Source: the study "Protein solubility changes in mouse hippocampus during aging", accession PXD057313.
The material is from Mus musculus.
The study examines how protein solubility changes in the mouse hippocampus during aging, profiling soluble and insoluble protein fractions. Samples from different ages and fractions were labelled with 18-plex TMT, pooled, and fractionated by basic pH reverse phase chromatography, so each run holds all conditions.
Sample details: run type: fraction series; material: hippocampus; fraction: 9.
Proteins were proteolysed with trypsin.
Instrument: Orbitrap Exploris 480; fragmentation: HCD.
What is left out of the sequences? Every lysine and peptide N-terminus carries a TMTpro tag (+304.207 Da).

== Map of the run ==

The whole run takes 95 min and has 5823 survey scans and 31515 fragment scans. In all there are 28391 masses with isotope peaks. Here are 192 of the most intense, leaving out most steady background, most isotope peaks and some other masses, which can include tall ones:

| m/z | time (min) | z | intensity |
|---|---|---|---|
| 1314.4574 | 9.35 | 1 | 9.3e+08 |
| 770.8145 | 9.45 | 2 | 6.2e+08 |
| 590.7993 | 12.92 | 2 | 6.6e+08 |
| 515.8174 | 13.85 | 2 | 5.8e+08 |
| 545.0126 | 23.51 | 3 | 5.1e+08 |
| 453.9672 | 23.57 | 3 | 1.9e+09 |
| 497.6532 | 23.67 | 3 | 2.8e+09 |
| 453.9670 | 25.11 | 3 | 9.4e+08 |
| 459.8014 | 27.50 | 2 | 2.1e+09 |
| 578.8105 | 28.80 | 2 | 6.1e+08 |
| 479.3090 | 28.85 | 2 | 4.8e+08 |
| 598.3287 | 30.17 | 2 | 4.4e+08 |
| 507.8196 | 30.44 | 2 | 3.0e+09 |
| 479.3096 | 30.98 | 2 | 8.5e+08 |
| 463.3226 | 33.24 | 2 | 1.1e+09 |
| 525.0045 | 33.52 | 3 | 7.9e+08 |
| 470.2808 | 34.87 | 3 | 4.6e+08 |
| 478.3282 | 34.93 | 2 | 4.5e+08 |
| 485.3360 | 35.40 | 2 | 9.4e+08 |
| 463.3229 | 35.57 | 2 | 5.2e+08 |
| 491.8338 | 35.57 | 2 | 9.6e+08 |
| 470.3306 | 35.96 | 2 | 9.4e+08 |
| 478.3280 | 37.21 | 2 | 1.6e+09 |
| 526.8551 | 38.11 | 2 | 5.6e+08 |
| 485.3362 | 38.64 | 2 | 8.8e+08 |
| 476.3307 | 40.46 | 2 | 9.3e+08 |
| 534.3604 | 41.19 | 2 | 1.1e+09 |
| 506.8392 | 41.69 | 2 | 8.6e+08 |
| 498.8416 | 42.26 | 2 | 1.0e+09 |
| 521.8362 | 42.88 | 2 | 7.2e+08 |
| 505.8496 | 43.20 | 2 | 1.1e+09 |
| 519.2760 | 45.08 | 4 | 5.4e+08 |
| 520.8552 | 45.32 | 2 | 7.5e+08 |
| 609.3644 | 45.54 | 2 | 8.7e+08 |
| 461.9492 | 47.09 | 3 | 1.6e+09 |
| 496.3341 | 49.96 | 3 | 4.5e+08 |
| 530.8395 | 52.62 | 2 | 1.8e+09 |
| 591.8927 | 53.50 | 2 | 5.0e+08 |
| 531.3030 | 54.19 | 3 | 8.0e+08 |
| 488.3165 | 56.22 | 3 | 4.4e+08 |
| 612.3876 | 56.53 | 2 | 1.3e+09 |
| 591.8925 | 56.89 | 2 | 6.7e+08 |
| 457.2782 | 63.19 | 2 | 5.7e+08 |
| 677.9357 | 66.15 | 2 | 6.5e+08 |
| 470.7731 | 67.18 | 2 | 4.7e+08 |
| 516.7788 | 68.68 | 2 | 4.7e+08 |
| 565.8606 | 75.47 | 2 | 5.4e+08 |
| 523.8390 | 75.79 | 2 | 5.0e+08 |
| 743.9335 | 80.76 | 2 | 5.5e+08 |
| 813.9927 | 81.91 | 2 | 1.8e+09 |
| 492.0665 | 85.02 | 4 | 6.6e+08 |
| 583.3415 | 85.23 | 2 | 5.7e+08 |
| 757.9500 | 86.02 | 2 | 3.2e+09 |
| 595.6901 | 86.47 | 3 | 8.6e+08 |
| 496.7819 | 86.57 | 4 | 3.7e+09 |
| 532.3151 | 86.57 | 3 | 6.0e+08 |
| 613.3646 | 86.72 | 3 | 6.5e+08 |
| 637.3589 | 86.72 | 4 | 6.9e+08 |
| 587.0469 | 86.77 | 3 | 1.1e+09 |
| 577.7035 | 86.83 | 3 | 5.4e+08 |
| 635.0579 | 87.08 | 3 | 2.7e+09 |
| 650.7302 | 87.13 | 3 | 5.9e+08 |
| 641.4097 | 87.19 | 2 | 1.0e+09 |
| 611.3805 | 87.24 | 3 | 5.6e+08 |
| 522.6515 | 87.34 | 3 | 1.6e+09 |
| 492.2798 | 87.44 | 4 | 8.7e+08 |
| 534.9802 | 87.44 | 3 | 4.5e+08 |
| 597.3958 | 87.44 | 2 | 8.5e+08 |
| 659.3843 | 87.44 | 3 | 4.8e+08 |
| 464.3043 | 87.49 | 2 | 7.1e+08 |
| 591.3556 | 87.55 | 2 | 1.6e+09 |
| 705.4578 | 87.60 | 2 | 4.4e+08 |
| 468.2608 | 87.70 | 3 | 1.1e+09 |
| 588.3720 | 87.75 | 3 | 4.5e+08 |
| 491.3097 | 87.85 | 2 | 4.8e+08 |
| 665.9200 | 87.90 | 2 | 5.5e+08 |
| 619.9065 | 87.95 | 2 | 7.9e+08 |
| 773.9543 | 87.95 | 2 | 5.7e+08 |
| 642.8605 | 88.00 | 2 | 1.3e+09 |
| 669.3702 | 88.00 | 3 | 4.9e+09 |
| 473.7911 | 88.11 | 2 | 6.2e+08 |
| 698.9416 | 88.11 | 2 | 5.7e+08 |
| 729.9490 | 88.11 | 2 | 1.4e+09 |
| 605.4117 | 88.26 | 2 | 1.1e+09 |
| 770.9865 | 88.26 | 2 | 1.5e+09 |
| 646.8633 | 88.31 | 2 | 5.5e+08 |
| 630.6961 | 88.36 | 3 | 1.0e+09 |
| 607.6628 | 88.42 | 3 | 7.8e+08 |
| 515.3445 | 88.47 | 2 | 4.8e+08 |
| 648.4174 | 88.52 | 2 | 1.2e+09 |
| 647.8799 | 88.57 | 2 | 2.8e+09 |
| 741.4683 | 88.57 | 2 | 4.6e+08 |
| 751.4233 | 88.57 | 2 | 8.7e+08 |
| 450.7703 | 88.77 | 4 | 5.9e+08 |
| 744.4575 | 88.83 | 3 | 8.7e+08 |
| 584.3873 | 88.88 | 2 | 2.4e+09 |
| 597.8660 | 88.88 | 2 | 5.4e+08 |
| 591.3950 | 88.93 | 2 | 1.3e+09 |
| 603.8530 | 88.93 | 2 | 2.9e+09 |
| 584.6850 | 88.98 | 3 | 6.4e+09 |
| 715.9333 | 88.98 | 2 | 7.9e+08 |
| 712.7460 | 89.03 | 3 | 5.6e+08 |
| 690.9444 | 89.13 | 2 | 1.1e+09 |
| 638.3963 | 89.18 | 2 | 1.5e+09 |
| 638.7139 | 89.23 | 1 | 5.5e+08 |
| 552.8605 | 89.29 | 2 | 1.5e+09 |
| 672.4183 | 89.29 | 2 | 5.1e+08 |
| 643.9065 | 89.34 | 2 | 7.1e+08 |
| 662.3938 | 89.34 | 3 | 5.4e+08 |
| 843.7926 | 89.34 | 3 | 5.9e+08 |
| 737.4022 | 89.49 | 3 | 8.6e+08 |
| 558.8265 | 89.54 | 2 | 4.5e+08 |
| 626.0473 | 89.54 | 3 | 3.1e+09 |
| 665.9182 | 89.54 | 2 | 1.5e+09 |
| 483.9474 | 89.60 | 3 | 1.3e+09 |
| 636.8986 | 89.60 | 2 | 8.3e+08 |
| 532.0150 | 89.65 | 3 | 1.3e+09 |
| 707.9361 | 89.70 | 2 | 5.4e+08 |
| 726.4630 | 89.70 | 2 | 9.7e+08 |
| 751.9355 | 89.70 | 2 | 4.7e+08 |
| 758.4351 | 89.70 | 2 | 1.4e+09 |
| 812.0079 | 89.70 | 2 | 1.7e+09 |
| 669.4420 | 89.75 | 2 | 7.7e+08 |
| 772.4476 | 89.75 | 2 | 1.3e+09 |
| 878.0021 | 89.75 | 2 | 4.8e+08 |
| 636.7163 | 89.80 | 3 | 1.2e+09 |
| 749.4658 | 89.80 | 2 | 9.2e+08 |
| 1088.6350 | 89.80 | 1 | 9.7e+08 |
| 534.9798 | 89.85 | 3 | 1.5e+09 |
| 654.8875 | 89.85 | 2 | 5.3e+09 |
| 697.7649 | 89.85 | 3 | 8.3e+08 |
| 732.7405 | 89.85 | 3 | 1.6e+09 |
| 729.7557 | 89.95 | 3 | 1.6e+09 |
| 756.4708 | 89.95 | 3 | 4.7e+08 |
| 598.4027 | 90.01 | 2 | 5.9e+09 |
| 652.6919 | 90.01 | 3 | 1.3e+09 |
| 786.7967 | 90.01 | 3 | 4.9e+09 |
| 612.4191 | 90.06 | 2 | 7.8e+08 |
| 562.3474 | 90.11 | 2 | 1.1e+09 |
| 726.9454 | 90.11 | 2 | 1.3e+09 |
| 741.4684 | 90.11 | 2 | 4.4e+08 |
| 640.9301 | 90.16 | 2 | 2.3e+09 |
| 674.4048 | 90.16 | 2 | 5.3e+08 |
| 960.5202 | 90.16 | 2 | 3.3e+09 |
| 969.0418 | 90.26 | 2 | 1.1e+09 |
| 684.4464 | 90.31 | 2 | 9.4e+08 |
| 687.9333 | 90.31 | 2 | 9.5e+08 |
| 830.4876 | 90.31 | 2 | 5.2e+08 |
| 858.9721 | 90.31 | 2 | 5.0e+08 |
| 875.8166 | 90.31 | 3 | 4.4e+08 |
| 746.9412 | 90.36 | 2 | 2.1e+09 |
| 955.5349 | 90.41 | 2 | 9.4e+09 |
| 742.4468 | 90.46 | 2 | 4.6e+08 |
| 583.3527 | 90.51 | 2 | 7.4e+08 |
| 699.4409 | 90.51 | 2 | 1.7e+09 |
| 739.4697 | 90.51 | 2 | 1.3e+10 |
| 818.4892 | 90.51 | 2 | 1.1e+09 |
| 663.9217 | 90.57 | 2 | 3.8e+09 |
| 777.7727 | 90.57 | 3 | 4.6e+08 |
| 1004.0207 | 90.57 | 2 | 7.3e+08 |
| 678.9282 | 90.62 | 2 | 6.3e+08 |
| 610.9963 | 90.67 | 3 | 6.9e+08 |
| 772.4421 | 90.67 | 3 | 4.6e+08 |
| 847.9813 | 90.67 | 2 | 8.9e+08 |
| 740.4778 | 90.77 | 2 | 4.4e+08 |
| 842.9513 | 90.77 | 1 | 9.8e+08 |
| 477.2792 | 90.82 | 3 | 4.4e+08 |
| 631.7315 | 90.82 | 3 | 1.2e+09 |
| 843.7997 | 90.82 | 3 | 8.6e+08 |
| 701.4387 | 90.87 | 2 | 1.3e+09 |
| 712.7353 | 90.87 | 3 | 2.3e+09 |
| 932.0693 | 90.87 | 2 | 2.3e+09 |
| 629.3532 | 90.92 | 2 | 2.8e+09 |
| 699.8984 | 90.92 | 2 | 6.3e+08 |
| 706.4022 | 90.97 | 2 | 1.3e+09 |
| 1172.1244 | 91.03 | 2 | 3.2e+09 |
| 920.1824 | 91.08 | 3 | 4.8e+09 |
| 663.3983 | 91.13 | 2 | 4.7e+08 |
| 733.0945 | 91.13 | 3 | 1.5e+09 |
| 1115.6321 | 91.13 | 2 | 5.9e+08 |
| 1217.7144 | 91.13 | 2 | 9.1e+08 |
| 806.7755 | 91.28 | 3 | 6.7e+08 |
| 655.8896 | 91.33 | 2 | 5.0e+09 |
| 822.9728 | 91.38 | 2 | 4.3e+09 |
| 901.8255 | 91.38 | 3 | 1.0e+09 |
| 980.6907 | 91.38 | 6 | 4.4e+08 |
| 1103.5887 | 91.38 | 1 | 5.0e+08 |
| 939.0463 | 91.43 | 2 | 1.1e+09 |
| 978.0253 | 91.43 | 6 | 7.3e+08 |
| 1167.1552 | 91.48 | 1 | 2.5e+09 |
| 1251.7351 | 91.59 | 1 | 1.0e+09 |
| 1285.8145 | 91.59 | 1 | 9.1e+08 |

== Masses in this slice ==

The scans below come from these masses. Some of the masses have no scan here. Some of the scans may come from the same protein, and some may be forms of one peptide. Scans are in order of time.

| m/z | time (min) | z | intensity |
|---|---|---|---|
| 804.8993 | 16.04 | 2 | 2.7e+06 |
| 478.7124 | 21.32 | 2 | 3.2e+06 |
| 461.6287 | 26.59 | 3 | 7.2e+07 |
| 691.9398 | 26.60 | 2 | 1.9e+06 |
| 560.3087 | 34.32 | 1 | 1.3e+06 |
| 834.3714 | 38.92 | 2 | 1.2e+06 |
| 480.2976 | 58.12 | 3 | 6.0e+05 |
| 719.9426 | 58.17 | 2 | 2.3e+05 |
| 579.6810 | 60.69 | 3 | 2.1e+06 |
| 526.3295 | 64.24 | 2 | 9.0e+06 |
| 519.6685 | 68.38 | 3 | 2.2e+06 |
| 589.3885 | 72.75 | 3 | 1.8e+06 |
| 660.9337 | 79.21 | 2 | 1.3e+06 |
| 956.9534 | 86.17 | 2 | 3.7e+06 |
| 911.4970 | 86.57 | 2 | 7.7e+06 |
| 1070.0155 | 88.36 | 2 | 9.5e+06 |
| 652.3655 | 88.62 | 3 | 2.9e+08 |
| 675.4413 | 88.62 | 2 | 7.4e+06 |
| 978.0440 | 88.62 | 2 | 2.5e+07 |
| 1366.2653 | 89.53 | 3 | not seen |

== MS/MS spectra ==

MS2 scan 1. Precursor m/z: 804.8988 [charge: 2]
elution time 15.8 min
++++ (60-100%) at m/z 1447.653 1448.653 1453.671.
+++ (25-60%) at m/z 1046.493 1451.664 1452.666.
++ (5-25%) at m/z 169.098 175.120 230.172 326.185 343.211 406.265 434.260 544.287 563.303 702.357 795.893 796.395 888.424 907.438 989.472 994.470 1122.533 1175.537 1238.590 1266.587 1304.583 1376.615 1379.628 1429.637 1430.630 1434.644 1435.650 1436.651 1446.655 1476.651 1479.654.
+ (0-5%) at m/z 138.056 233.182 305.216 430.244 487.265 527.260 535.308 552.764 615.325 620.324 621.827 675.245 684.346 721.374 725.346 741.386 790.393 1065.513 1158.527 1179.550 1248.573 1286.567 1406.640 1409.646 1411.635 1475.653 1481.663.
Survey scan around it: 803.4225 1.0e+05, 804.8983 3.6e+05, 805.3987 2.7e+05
Proposed peptide: EEGTGESAGGSPAR, confident, 99%
Assignments:
| m/z | ion |
|---|---|
| 175.120 | y1 |
| 343.211 | y3 |
| 430.244 | y4 |
| 487.265 | y5 |
| 544.287 | y6 |
| 615.325 | y7 |
| 702.357 | y8 |
| 888.424 | y10 |
| 989.472 | y11 |
| 1046.493 | y12 |
| 1175.537 | y13 |
| 434.260 | b1 |
| 563.303 | b2 |
| 620.324 | b3 |
| 721.374 | b4 |
| 907.438 | b6 |
| 994.470 | b7 |
| 1065.513 | b8 |
| 1122.533 | b9 |
| 1179.550 | b10 |
| 1266.587 | b11 |
| 326.185 | y3-NH3 |
| 527.260 | y6-NH3 |
| 684.346 | y8-H2O |
| 1248.573 | b11-H2O |
| 406.265 | a1 |
| 535.308 | a2 |
| 1238.590 | a11 |
| 795.893 | precursor-H2O++ |
| 305.216 | whole tag |
| 796.395 | precursor-H2O++ isotope |

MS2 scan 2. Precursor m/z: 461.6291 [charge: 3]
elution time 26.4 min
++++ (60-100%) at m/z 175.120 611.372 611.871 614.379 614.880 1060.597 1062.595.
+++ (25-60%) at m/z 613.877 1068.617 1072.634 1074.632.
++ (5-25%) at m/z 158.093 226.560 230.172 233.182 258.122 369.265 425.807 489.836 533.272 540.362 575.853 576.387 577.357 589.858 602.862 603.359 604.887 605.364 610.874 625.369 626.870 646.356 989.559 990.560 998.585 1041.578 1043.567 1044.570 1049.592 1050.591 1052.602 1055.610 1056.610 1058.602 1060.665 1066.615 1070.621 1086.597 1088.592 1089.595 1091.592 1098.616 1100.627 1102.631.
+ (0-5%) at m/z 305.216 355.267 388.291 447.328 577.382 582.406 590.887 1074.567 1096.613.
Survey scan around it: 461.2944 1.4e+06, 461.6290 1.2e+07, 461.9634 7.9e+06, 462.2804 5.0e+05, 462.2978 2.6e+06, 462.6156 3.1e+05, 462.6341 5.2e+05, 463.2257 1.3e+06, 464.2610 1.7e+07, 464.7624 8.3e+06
Proposed peptide: KLAGTER, probable, 90%
Assignments:
| m/z | ion |
|---|---|
| 175.120 | y1 |
| 533.272 | y5 |
| 646.356 | y6 |
| 369.265 | b1++ |
| 425.807 | b2++ |
| 489.836 | b4++ |
| 540.362 | b5++ |
| 604.887 | b6++ |
| 158.093 | y1-NH3 |
| 305.216 | whole tag |

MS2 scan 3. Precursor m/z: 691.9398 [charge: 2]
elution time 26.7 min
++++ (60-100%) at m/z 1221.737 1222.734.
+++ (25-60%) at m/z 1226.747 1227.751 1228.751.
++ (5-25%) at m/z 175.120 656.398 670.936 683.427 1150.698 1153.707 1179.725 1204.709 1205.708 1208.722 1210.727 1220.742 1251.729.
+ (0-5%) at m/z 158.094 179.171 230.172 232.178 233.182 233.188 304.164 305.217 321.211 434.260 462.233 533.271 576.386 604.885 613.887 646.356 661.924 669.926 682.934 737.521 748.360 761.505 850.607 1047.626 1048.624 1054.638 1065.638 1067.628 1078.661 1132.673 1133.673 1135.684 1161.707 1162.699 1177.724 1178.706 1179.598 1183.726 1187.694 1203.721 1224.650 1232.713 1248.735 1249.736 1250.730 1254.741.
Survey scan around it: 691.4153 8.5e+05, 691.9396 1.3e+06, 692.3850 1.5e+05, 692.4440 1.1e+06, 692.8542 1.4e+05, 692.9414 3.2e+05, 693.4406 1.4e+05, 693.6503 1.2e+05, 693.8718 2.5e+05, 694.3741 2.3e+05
The same neutral mass as scan 2, at another charge and at about the same time. Recurring here: that scan's b6++, y1, y5 and y6.
Proposed peptide: KLAGTER, probable, 90%
Assignments:
| m/z | ion |
|---|---|
| 175.120 | y1 |
| 304.164 | y2 |
| 462.233 | y4 |
| 533.271 | y5 |
| 646.356 | y6 |
| 737.521 | b1 |
| 850.607 | b2 |
| 604.885 | b6++ |
| 158.094 | y1-NH3 |
| 682.934 | precursor-H2O++ |
| 683.427 | precursor-NH3++ |
| 305.217 | whole tag |

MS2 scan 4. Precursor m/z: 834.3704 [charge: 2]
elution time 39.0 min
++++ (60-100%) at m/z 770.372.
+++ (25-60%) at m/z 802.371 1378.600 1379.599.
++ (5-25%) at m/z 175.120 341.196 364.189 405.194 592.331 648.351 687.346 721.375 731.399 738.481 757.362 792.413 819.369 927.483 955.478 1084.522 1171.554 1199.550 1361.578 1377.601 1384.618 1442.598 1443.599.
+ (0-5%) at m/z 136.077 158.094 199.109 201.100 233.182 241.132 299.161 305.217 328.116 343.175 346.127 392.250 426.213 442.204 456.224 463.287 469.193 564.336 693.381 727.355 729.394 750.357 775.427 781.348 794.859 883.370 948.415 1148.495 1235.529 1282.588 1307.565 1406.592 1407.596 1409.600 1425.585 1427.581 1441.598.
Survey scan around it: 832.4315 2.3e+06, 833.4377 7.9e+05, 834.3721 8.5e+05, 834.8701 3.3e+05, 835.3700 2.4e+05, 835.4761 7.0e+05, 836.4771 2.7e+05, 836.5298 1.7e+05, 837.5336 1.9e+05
Proposed peptide: SAEEAYEDM(ox)M(ox)R, confident, 99%
Assignments:
| m/z | ion |
|---|---|
| 175.120 | y1 |
| 469.193 | y3 |
| 392.250 | b1 |
| 463.287 | b2 |
| 592.331 | b3 |
| 721.375 | b4 |
| 792.413 | b5 |
| 955.478 | b6 |
| 1084.522 | b7 |
| 1199.550 | b8 |
| 158.094 | y1-NH3 |
| 405.194 | y3-CH4SO |
| 883.370 | y7-CH4SO |
| 1282.588 | b9-CH4SO |
| 564.336 | a3 |
| 693.381 | a4 |
| 927.483 | a6 |
| 1171.554 | a8 |
| 802.371 | precursor-CH4SO++ |
| 136.077 | Imm-Y |
| 305.217 | whole tag |

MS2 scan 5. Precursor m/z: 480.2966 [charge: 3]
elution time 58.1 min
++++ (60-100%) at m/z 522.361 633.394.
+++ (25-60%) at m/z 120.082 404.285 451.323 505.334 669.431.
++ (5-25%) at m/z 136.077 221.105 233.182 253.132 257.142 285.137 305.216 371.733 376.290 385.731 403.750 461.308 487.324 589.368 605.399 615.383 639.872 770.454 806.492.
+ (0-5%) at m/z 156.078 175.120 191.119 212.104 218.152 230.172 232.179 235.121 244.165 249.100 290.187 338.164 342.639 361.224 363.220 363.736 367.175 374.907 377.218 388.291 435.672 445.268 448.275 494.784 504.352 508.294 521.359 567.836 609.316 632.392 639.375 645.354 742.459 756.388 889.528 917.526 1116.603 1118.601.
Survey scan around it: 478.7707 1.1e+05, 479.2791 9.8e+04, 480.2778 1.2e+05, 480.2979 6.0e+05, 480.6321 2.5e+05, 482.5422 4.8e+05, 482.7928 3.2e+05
Proposed peptide: VTQHFAK, confident, 99%
Assignments:
| m/z | ion |
|---|---|
| 451.323 | y1 |
| 522.361 | y2 |
| 669.431 | y3 |
| 806.492 | y4 |
| 403.750 | y4++ |
| 404.285 | b1 |
| 505.334 | b2 |
| 633.394 | b3 |
| 770.454 | b4 |
| 385.731 | b4++ |
| 917.526 | b5 |
| 494.784 | b6++ |
| 504.352 | y2-H2O |
| 487.324 | b2-H2O |
| 615.383 | b3-H2O |
| 377.218 | b4-NH3++ |
| 376.290 | a1 |
| 605.399 | a3 |
| 742.459 | a4 |
| 889.528 | a5 |
| 257.142 | int(HF-CO) |
| 285.137 | int(HF) |
| 367.175 | int(TQH) |
| 120.082 | Imm-F |
| 305.216 | whole tag |

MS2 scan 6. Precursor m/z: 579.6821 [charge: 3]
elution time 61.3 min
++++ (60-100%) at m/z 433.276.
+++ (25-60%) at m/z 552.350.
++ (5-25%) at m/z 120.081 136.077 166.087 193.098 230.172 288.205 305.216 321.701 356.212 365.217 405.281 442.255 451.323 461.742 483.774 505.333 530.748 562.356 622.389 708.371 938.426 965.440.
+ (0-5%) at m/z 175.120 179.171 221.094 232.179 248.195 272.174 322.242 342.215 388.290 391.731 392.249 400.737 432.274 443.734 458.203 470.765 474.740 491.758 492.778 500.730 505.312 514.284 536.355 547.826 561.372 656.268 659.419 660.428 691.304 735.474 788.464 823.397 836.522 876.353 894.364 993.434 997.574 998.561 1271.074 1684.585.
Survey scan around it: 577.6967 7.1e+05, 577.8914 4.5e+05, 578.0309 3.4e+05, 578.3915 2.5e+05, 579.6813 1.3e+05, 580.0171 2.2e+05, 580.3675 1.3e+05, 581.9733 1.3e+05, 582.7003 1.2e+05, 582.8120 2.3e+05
Proposed peptide: SLHSATTIGNK, confident, 98%
Assignments:
| m/z | ion |
|---|---|
| 451.323 | y1 |
| 622.389 | y3 |
| 735.474 | y4 |
| 836.522 | y5 |
| 392.249 | b1 |
| 505.333 | b2 |
| 321.701 | b3++ |
| 365.217 | b4++ |
| 400.737 | b5++ |
| 356.212 | b4-H2O++ |
| 391.731 | b5-H2O++ |
| 442.255 | b6-H2O++ |
| 492.778 | b7-H2O++ |
| 305.216 | whole tag |

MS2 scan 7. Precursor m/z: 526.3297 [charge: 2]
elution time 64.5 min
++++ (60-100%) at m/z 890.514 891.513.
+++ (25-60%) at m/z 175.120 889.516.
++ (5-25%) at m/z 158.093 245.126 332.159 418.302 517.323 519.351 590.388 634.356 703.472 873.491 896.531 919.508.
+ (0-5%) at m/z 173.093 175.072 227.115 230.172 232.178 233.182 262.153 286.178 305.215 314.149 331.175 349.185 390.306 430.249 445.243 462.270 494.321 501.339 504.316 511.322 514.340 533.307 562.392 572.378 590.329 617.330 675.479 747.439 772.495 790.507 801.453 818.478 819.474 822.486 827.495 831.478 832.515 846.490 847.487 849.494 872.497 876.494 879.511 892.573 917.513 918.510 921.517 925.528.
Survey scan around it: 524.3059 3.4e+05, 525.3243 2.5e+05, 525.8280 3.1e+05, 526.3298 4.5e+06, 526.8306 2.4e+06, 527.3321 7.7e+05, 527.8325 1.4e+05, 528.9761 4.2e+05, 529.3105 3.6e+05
Proposed peptide: LTALSSR, confident, 99%
Assignments:
| m/z | ion |
|---|---|
| 175.120 | y1 |
| 262.153 | y2 |
| 349.185 | y3 |
| 462.270 | y4 |
| 533.307 | y5 |
| 634.356 | y6 |
| 418.302 | b1 |
| 519.351 | b2 |
| 590.388 | b3 |
| 703.472 | b4 |
| 790.507 | b5 |
| 158.093 | y1-NH3 |
| 245.126 | y2-NH3 |
| 331.175 | y3-H2O |
| 332.159 | y3-NH3 |
| 445.243 | y4-NH3 |
| 617.330 | y6-NH3 |
| 501.339 | b2-H2O |
| 572.378 | b3-H2O |
| 772.495 | b5-H2O |
| 390.306 | a1 |
| 562.392 | a3 |
| 675.479 | a4 |
| 517.323 | precursor-H2O++ |
| 286.178 | int(TAL) |
| 305.215 | whole tag |

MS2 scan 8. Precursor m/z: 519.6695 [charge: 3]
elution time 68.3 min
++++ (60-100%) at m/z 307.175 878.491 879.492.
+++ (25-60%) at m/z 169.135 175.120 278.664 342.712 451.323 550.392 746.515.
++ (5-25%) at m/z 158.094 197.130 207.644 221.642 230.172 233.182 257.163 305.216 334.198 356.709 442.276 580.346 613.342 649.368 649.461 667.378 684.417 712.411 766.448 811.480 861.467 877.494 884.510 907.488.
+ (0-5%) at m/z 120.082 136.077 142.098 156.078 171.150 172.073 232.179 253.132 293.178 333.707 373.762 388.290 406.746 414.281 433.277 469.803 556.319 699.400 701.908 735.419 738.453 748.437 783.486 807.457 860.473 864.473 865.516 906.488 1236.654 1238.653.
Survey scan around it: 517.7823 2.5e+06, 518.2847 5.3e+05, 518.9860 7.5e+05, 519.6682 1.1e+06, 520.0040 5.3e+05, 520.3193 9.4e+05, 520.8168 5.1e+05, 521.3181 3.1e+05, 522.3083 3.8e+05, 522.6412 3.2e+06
Proposed peptide: HNGVVPVVK, confident, 99%
Assignments:
| m/z | ion |
|---|---|
| 451.323 | y1 |
| 550.392 | y2 |
| 649.461 | y3 |
| 746.515 | y4 |
| 373.762 | y4++ |
| 442.276 | b1 |
| 221.642 | b1++ |
| 556.319 | b2 |
| 278.664 | b2++ |
| 613.342 | b3 |
| 307.175 | b3++ |
| 712.411 | b4 |
| 356.709 | b4++ |
| 811.480 | b5 |
| 414.281 | a1 |
| 684.417 | a4 |
| 783.486 | a5 |
| 305.216 | whole tag |
Looks chimeric with: GAFSVVR/2 at m/z 520.32, with y1 175.120, b2 433.277, b3 580.346, b4 667.378, b5 766.448, b6 865.516

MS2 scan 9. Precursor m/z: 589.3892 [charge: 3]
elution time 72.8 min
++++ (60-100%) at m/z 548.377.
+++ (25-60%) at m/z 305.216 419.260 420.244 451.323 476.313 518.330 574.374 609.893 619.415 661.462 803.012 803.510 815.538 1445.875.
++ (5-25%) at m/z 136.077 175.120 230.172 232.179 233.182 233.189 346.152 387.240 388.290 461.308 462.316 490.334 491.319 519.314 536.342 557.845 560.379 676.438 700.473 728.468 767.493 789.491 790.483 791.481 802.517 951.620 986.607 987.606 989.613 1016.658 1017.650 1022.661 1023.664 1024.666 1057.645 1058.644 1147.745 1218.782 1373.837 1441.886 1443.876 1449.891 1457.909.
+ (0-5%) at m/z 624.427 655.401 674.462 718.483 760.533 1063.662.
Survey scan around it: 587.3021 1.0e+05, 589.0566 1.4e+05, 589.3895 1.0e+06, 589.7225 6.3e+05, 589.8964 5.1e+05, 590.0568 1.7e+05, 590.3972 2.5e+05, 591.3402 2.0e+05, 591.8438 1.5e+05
Proposed peptide: DVKPVAPK, confident, 99%
Assignments:
| m/z | ion |
|---|---|
| 451.323 | y1 |
| 548.377 | y2 |
| 619.415 | y3 |
| 718.483 | y4 |
| 815.538 | y5 |
| 624.427 | y6++ |
| 420.244 | b1 |
| 519.314 | b2 |
| 951.620 | b3 |
| 476.313 | b3++ |
| 1147.745 | b5 |
| 574.374 | b5++ |
| 1218.782 | b6 |
| 609.893 | b6++ |
| 700.473 | y4-H2O |
| 491.319 | a2 |
| 305.216 | whole tag |

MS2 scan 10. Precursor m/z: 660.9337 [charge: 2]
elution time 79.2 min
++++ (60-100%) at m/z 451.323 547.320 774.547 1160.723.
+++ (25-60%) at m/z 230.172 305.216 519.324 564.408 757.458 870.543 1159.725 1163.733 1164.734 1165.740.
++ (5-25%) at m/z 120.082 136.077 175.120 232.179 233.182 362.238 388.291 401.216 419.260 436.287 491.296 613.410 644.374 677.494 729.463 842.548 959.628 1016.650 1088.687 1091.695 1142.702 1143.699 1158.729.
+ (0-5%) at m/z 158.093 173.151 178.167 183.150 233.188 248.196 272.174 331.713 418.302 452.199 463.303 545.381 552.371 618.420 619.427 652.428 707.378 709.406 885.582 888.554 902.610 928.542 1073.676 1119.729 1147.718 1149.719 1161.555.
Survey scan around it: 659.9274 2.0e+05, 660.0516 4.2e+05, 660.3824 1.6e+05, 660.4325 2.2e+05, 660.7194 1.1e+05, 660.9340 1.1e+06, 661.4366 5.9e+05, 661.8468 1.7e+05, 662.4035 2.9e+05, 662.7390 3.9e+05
Proposed peptide: GGQPLLK, confident, 99%
Assignments:
| m/z | ion |
|---|---|
| 451.323 | y1 |
| 564.408 | y2 |
| 677.494 | y3 |
| 774.547 | y4 |
| 902.610 | y5 |
| 959.628 | y6 |
| 362.238 | b1 |
| 419.260 | b2 |
| 547.320 | b3 |
| 644.374 | b4 |
| 757.458 | b5 |
| 870.543 | b6 |
| 885.582 | y5-NH3 |
| 519.324 | a3 |
| 729.463 | a5 |
| 842.548 | a6 |
| 305.216 | whole tag |

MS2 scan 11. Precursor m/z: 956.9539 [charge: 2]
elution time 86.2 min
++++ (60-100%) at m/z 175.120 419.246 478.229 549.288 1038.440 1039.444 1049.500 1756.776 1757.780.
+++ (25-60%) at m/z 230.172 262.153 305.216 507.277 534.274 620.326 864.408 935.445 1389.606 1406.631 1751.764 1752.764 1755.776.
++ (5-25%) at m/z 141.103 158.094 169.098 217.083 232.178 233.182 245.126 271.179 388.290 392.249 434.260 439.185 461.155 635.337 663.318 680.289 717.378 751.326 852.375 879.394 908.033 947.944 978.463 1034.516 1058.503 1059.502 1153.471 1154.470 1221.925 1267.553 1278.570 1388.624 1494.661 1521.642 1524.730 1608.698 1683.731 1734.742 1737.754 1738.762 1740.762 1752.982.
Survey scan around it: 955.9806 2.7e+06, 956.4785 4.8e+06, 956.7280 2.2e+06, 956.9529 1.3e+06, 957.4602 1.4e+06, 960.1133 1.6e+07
Proposed peptide: SDQGGDAVSEEDMLR, confident, 99%
Assignments:
| m/z | ion |
|---|---|
| 175.120 | y1 |
| 419.246 | y3 |
| 534.274 | y4 |
| 663.318 | y5 |
| 879.394 | y7 |
| 978.463 | y8 |
| 1049.500 | y9 |
| 1278.570 | y12 |
| 1406.631 | y13 |
| 392.249 | b1 |
| 507.277 | b2 |
| 635.337 | b3 |
| 864.408 | b6 |
| 935.445 | b7 |
| 1034.516 | b8 |
| 1494.661 | b12 |
| 158.094 | y1-NH3 |
| 271.179 | y2-NH3 |
| 1388.624 | y13-H2O |
| 1389.606 | y13-NH3 |
| 947.944 | precursor-H2O++ |
| 461.155 | int(SEED) |
| 305.216 | whole tag |

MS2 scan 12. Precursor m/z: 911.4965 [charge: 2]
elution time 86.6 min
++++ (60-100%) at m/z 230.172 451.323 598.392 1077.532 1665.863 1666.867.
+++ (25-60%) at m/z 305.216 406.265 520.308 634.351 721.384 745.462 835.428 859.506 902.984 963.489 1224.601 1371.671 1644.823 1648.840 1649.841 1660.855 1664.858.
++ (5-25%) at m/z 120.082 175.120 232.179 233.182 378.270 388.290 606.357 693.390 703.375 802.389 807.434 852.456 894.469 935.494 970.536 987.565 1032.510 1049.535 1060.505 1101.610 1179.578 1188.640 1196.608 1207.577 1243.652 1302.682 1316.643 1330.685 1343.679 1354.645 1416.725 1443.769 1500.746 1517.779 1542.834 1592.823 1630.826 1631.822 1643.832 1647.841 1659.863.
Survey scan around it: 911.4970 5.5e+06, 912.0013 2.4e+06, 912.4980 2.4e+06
Proposed peptide: TNNSNQNFFK, confident, 99%
Assignments:
| m/z | ion |
|---|---|
| 451.323 | y1 |
| 598.392 | y2 |
| 745.462 | y3 |
| 859.506 | y4 |
| 987.565 | y5 |
| 1101.610 | y6 |
| 1188.640 | y7 |
| 1302.682 | y8 |
| 1416.725 | y9 |
| 406.265 | b1 |
| 520.308 | b2 |
| 634.351 | b3 |
| 721.384 | b4 |
| 835.428 | b5 |
| 963.489 | b6 |
| 1077.532 | b7 |
| 1224.601 | b8 |
| 1371.671 | b9 |
| 970.536 | y5-NH3 |
| 703.375 | b4-H2O |
| 1060.505 | b7-NH3 |
| 1207.577 | b8-NH3 |
| 1354.645 | b9-NH3 |
| 378.270 | a1 |
| 606.357 | a3 |
| 693.390 | a4 |
| 807.434 | a5 |
| 935.494 | a6 |
| 1049.535 | a7 |
| 1196.608 | a8 |
| 1343.679 | a9 |
| 902.984 | precursor-NH3++ |
| 120.082 | Imm-F |
| 305.216 | whole tag |

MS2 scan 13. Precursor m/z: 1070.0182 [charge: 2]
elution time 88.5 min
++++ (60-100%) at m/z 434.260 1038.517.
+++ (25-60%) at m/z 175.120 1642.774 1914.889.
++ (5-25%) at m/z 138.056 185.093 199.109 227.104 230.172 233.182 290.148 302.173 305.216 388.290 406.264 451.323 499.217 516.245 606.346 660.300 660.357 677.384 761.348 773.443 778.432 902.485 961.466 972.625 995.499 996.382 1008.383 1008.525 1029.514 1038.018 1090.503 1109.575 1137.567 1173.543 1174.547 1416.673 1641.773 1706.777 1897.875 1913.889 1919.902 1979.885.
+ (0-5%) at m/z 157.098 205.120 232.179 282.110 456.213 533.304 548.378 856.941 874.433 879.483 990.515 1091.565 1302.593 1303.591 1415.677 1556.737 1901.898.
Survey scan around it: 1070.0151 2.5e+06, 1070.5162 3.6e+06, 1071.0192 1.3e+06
Proposed peptide: EPELEM(ox)ESLTGSPEDR, confident, 99%
Assignments:
| m/z | ion |
|---|---|
| 175.120 | y1 |
| 290.148 | y2 |
| 516.245 | y4 |
| 660.300 | y6 |
| 761.348 | y7 |
| 874.433 | y8 |
| 961.466 | y9 |
| 1090.503 | y10 |
| 434.260 | b1 |
| 660.357 | b3 |
| 773.443 | b4 |
| 902.485 | b5 |
| 499.217 | y4-NH3 |
| 1173.543 | y11-CH4SO |
| 1302.593 | y12-CH4SO |
| 1415.677 | y13-CH4SO |
| 1641.773 | y15-CH4SO |
| 406.264 | a1 |
| 1038.018 | precursor-CH4SO++ |
| 302.173 | int(SLT) |
| 305.216 | whole tag |
| 1174.547 | y11-CH4SO isotope |
| 1303.591 | y12-CH4SO isotope |

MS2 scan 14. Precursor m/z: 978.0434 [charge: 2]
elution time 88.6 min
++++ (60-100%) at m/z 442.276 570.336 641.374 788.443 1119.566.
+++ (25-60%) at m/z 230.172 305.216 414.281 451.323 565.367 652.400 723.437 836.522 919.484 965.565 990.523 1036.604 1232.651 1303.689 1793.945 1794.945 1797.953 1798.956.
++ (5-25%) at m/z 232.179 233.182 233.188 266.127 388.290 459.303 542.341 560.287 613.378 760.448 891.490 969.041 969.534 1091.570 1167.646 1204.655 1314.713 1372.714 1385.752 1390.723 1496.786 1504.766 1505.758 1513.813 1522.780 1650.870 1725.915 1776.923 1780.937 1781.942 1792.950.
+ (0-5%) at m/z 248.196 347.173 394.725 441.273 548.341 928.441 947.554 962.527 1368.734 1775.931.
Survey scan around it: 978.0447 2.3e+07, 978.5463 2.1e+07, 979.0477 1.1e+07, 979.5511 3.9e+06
Proposed peptide: HQAFMAELASNK, confident, 99%
Assignments:
| m/z | ion |
|---|---|
| 451.323 | y1 |
| 565.367 | y2 |
| 652.400 | y3 |
| 723.437 | y4 |
| 836.522 | y5 |
| 965.565 | y6 |
| 1036.604 | y7 |
| 1167.646 | y8 |
| 1314.713 | y9 |
| 1385.752 | y10 |
| 1513.813 | y11 |
| 442.276 | b1 |
| 570.336 | b2 |
| 641.374 | b3 |
| 788.443 | b4 |
| 919.484 | b5 |
| 990.523 | b6 |
| 1119.566 | b7 |
| 560.287 | b7++ |
| 1232.651 | b8 |
| 1303.689 | b9 |
| 1390.723 | b10 |
| 1504.766 | b11 |
| 548.341 | y2-NH3 |
| 947.554 | y6-H2O |
| 1368.734 | y10-NH3 |
| 1496.786 | y11-NH3 |
| 1372.714 | b10-H2O |
| 414.281 | a1 |
| 542.341 | a2 |
| 613.378 | a3 |
| 760.448 | a4 |
| 891.490 | a5 |
| 962.527 | a6 |
| 1091.570 | a7 |
| 1204.655 | a8 |
| 969.041 | precursor-H2O++ |
| 969.534 | precursor-NH3++ |
| 347.173 | int(QAF) |
| 305.216 | whole tag |
| 1505.758 | b11 isotope |

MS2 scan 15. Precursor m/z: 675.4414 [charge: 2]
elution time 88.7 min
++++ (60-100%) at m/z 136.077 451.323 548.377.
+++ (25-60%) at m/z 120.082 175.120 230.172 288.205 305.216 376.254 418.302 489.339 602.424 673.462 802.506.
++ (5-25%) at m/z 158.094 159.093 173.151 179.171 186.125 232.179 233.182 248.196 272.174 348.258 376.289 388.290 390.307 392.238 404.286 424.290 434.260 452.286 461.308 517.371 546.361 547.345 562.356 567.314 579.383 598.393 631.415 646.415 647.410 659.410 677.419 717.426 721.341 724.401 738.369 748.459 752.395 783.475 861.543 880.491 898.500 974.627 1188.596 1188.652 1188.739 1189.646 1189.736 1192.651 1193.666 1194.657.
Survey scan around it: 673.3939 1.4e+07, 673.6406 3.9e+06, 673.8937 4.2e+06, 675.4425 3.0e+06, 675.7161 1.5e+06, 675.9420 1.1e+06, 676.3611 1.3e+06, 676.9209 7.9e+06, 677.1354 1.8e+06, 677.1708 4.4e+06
Proposed peptide: ALLAEPK, confident, 99%
Assignments:
| m/z | ion |
|---|---|
| 451.323 | y1 |
| 548.377 | y2 |
| 677.419 | y3 |
| 748.459 | y4 |
| 861.543 | y5 |
| 974.627 | y6 |
| 376.254 | b1 |
| 489.339 | b2 |
| 602.424 | b3 |
| 673.462 | b4 |
| 802.506 | b5 |
| 659.410 | y3-H2O |
| 348.258 | a1 |
| 305.216 | whole tag |

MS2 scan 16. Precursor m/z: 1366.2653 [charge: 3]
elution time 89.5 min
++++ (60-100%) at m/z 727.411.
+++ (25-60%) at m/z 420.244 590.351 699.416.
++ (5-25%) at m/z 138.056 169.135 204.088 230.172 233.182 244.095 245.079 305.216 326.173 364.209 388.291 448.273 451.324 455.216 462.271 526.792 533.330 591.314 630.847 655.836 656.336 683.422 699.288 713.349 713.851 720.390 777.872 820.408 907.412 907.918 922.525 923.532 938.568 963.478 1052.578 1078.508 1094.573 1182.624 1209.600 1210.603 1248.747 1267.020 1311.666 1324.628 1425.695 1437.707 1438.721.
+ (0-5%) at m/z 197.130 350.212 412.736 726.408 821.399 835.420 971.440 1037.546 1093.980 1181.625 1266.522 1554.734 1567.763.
Proposed peptide: DLGHPVEEEDESGDQEDDDDEIDDGDKDQDI, confident, 99%
Assignments:
| m/z | ion |
|---|---|
| 922.525 | y5 |
| 1037.546 | y6 |
| 1094.573 | y7 |
| 1209.600 | y8 |
| 1324.628 | y9 |
| 1437.707 | y10 |
| 420.244 | b1 |
| 533.330 | b2 |
| 590.351 | b3 |
| 727.411 | b4 |
| 364.209 | b4++ |
| 412.736 | b5++ |
| 923.532 | b6 |
| 462.271 | b6++ |
| 1052.578 | b7 |
| 526.792 | b7++ |
| 1181.625 | b8 |
| 591.314 | b8++ |
| 655.836 | b9++ |
| 1425.695 | b10 |
| 713.349 | b10++ |
| 1554.734 | b11 |
| 777.872 | b11++ |
| 907.412 | b14++ |
| 971.440 | b15++ |
| 699.416 | a4 |
| 169.135 | int(PV-CO) |
| 197.130 | int(PV) |
| 244.095 | int(DQ) |
| 245.079 | int(ED) |
| 326.173 | int(PVE) |
| 455.216 | int(PVEE) |
| 699.288 | int(PVEEED) |
| 720.390 | int(DGDK) |
| 305.216 | whole tag |
| 656.336 | b9++ isotope |
| 713.851 | b10++ isotope |
| 1182.624 | b8 isotope |
| 1210.603 | y8 isotope |
| 1438.721 | y10 isotope |

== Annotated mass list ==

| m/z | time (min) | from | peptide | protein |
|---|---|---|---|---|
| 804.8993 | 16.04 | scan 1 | EEGTGESAGGSPAR | Snph |
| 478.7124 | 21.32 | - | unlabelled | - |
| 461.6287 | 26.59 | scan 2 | KLAGTER | a variant or close relative of Sptbn1 |
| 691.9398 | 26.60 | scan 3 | KLAGTER | a variant or close relative of Sptbn1 |
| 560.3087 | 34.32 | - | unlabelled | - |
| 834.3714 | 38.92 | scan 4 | SAEEAYEDM(ox)M(ox)R | Bsn |
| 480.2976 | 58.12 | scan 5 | VTQHFAK | Bsn |
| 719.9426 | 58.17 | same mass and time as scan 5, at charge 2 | VTQHFAK | Bsn |
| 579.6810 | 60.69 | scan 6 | SLHSATTIGNK | Hcfc1 |
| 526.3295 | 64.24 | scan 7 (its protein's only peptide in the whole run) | LTALSSR | Ppfia2 (rests on one peptide) |
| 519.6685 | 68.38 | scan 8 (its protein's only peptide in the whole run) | HNGVVPVVK | Lars1 (rests on one peptide) |
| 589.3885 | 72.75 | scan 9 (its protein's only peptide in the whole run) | DVKPVAPK | Cdk12 (rests on one peptide) |
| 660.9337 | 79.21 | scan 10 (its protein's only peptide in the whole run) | GGQPLLK | Mme (rests on one peptide) |
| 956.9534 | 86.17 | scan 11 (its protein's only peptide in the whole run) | SDQGGDAVSEEDMLR | Atxn3 (rests on one peptide) |
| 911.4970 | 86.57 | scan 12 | TNNSNQNFFK | Uso1 |
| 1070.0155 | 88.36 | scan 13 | EPELEM(ox)ESLTGSPEDR | Bsn |
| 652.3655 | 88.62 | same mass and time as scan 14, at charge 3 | HQAFMAELASNK | Sptbn1 |
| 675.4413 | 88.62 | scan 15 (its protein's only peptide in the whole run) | ALLAEPK | Rbm45 (rests on one peptide) |
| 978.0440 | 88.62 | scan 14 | HQAFMAELASNK | Sptbn1 |
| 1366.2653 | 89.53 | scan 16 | DLGHPVEEEDESGDQEDDDDEIDDGDKDQDI | Uso1 |

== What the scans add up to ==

- Scans 2, 3 and 14: 2 peptides of Spectrin beta chain, non-erythrocytic 1 (Sptbn1, Q62261) or of its close relatives.
- Scans 4, 5 and 13: 3 peptides of Protein bassoon (Bsn, O88737). These scans cover residues 969-984, 1193-1203 and 1353-1359 of its 3942 residues.
- Scans 12 and 16: 2 peptides of General vesicular transport factor p115 (Uso1, Q9Z1Z0). These scans cover residues 242-251 and 929-959 of its 959 residues.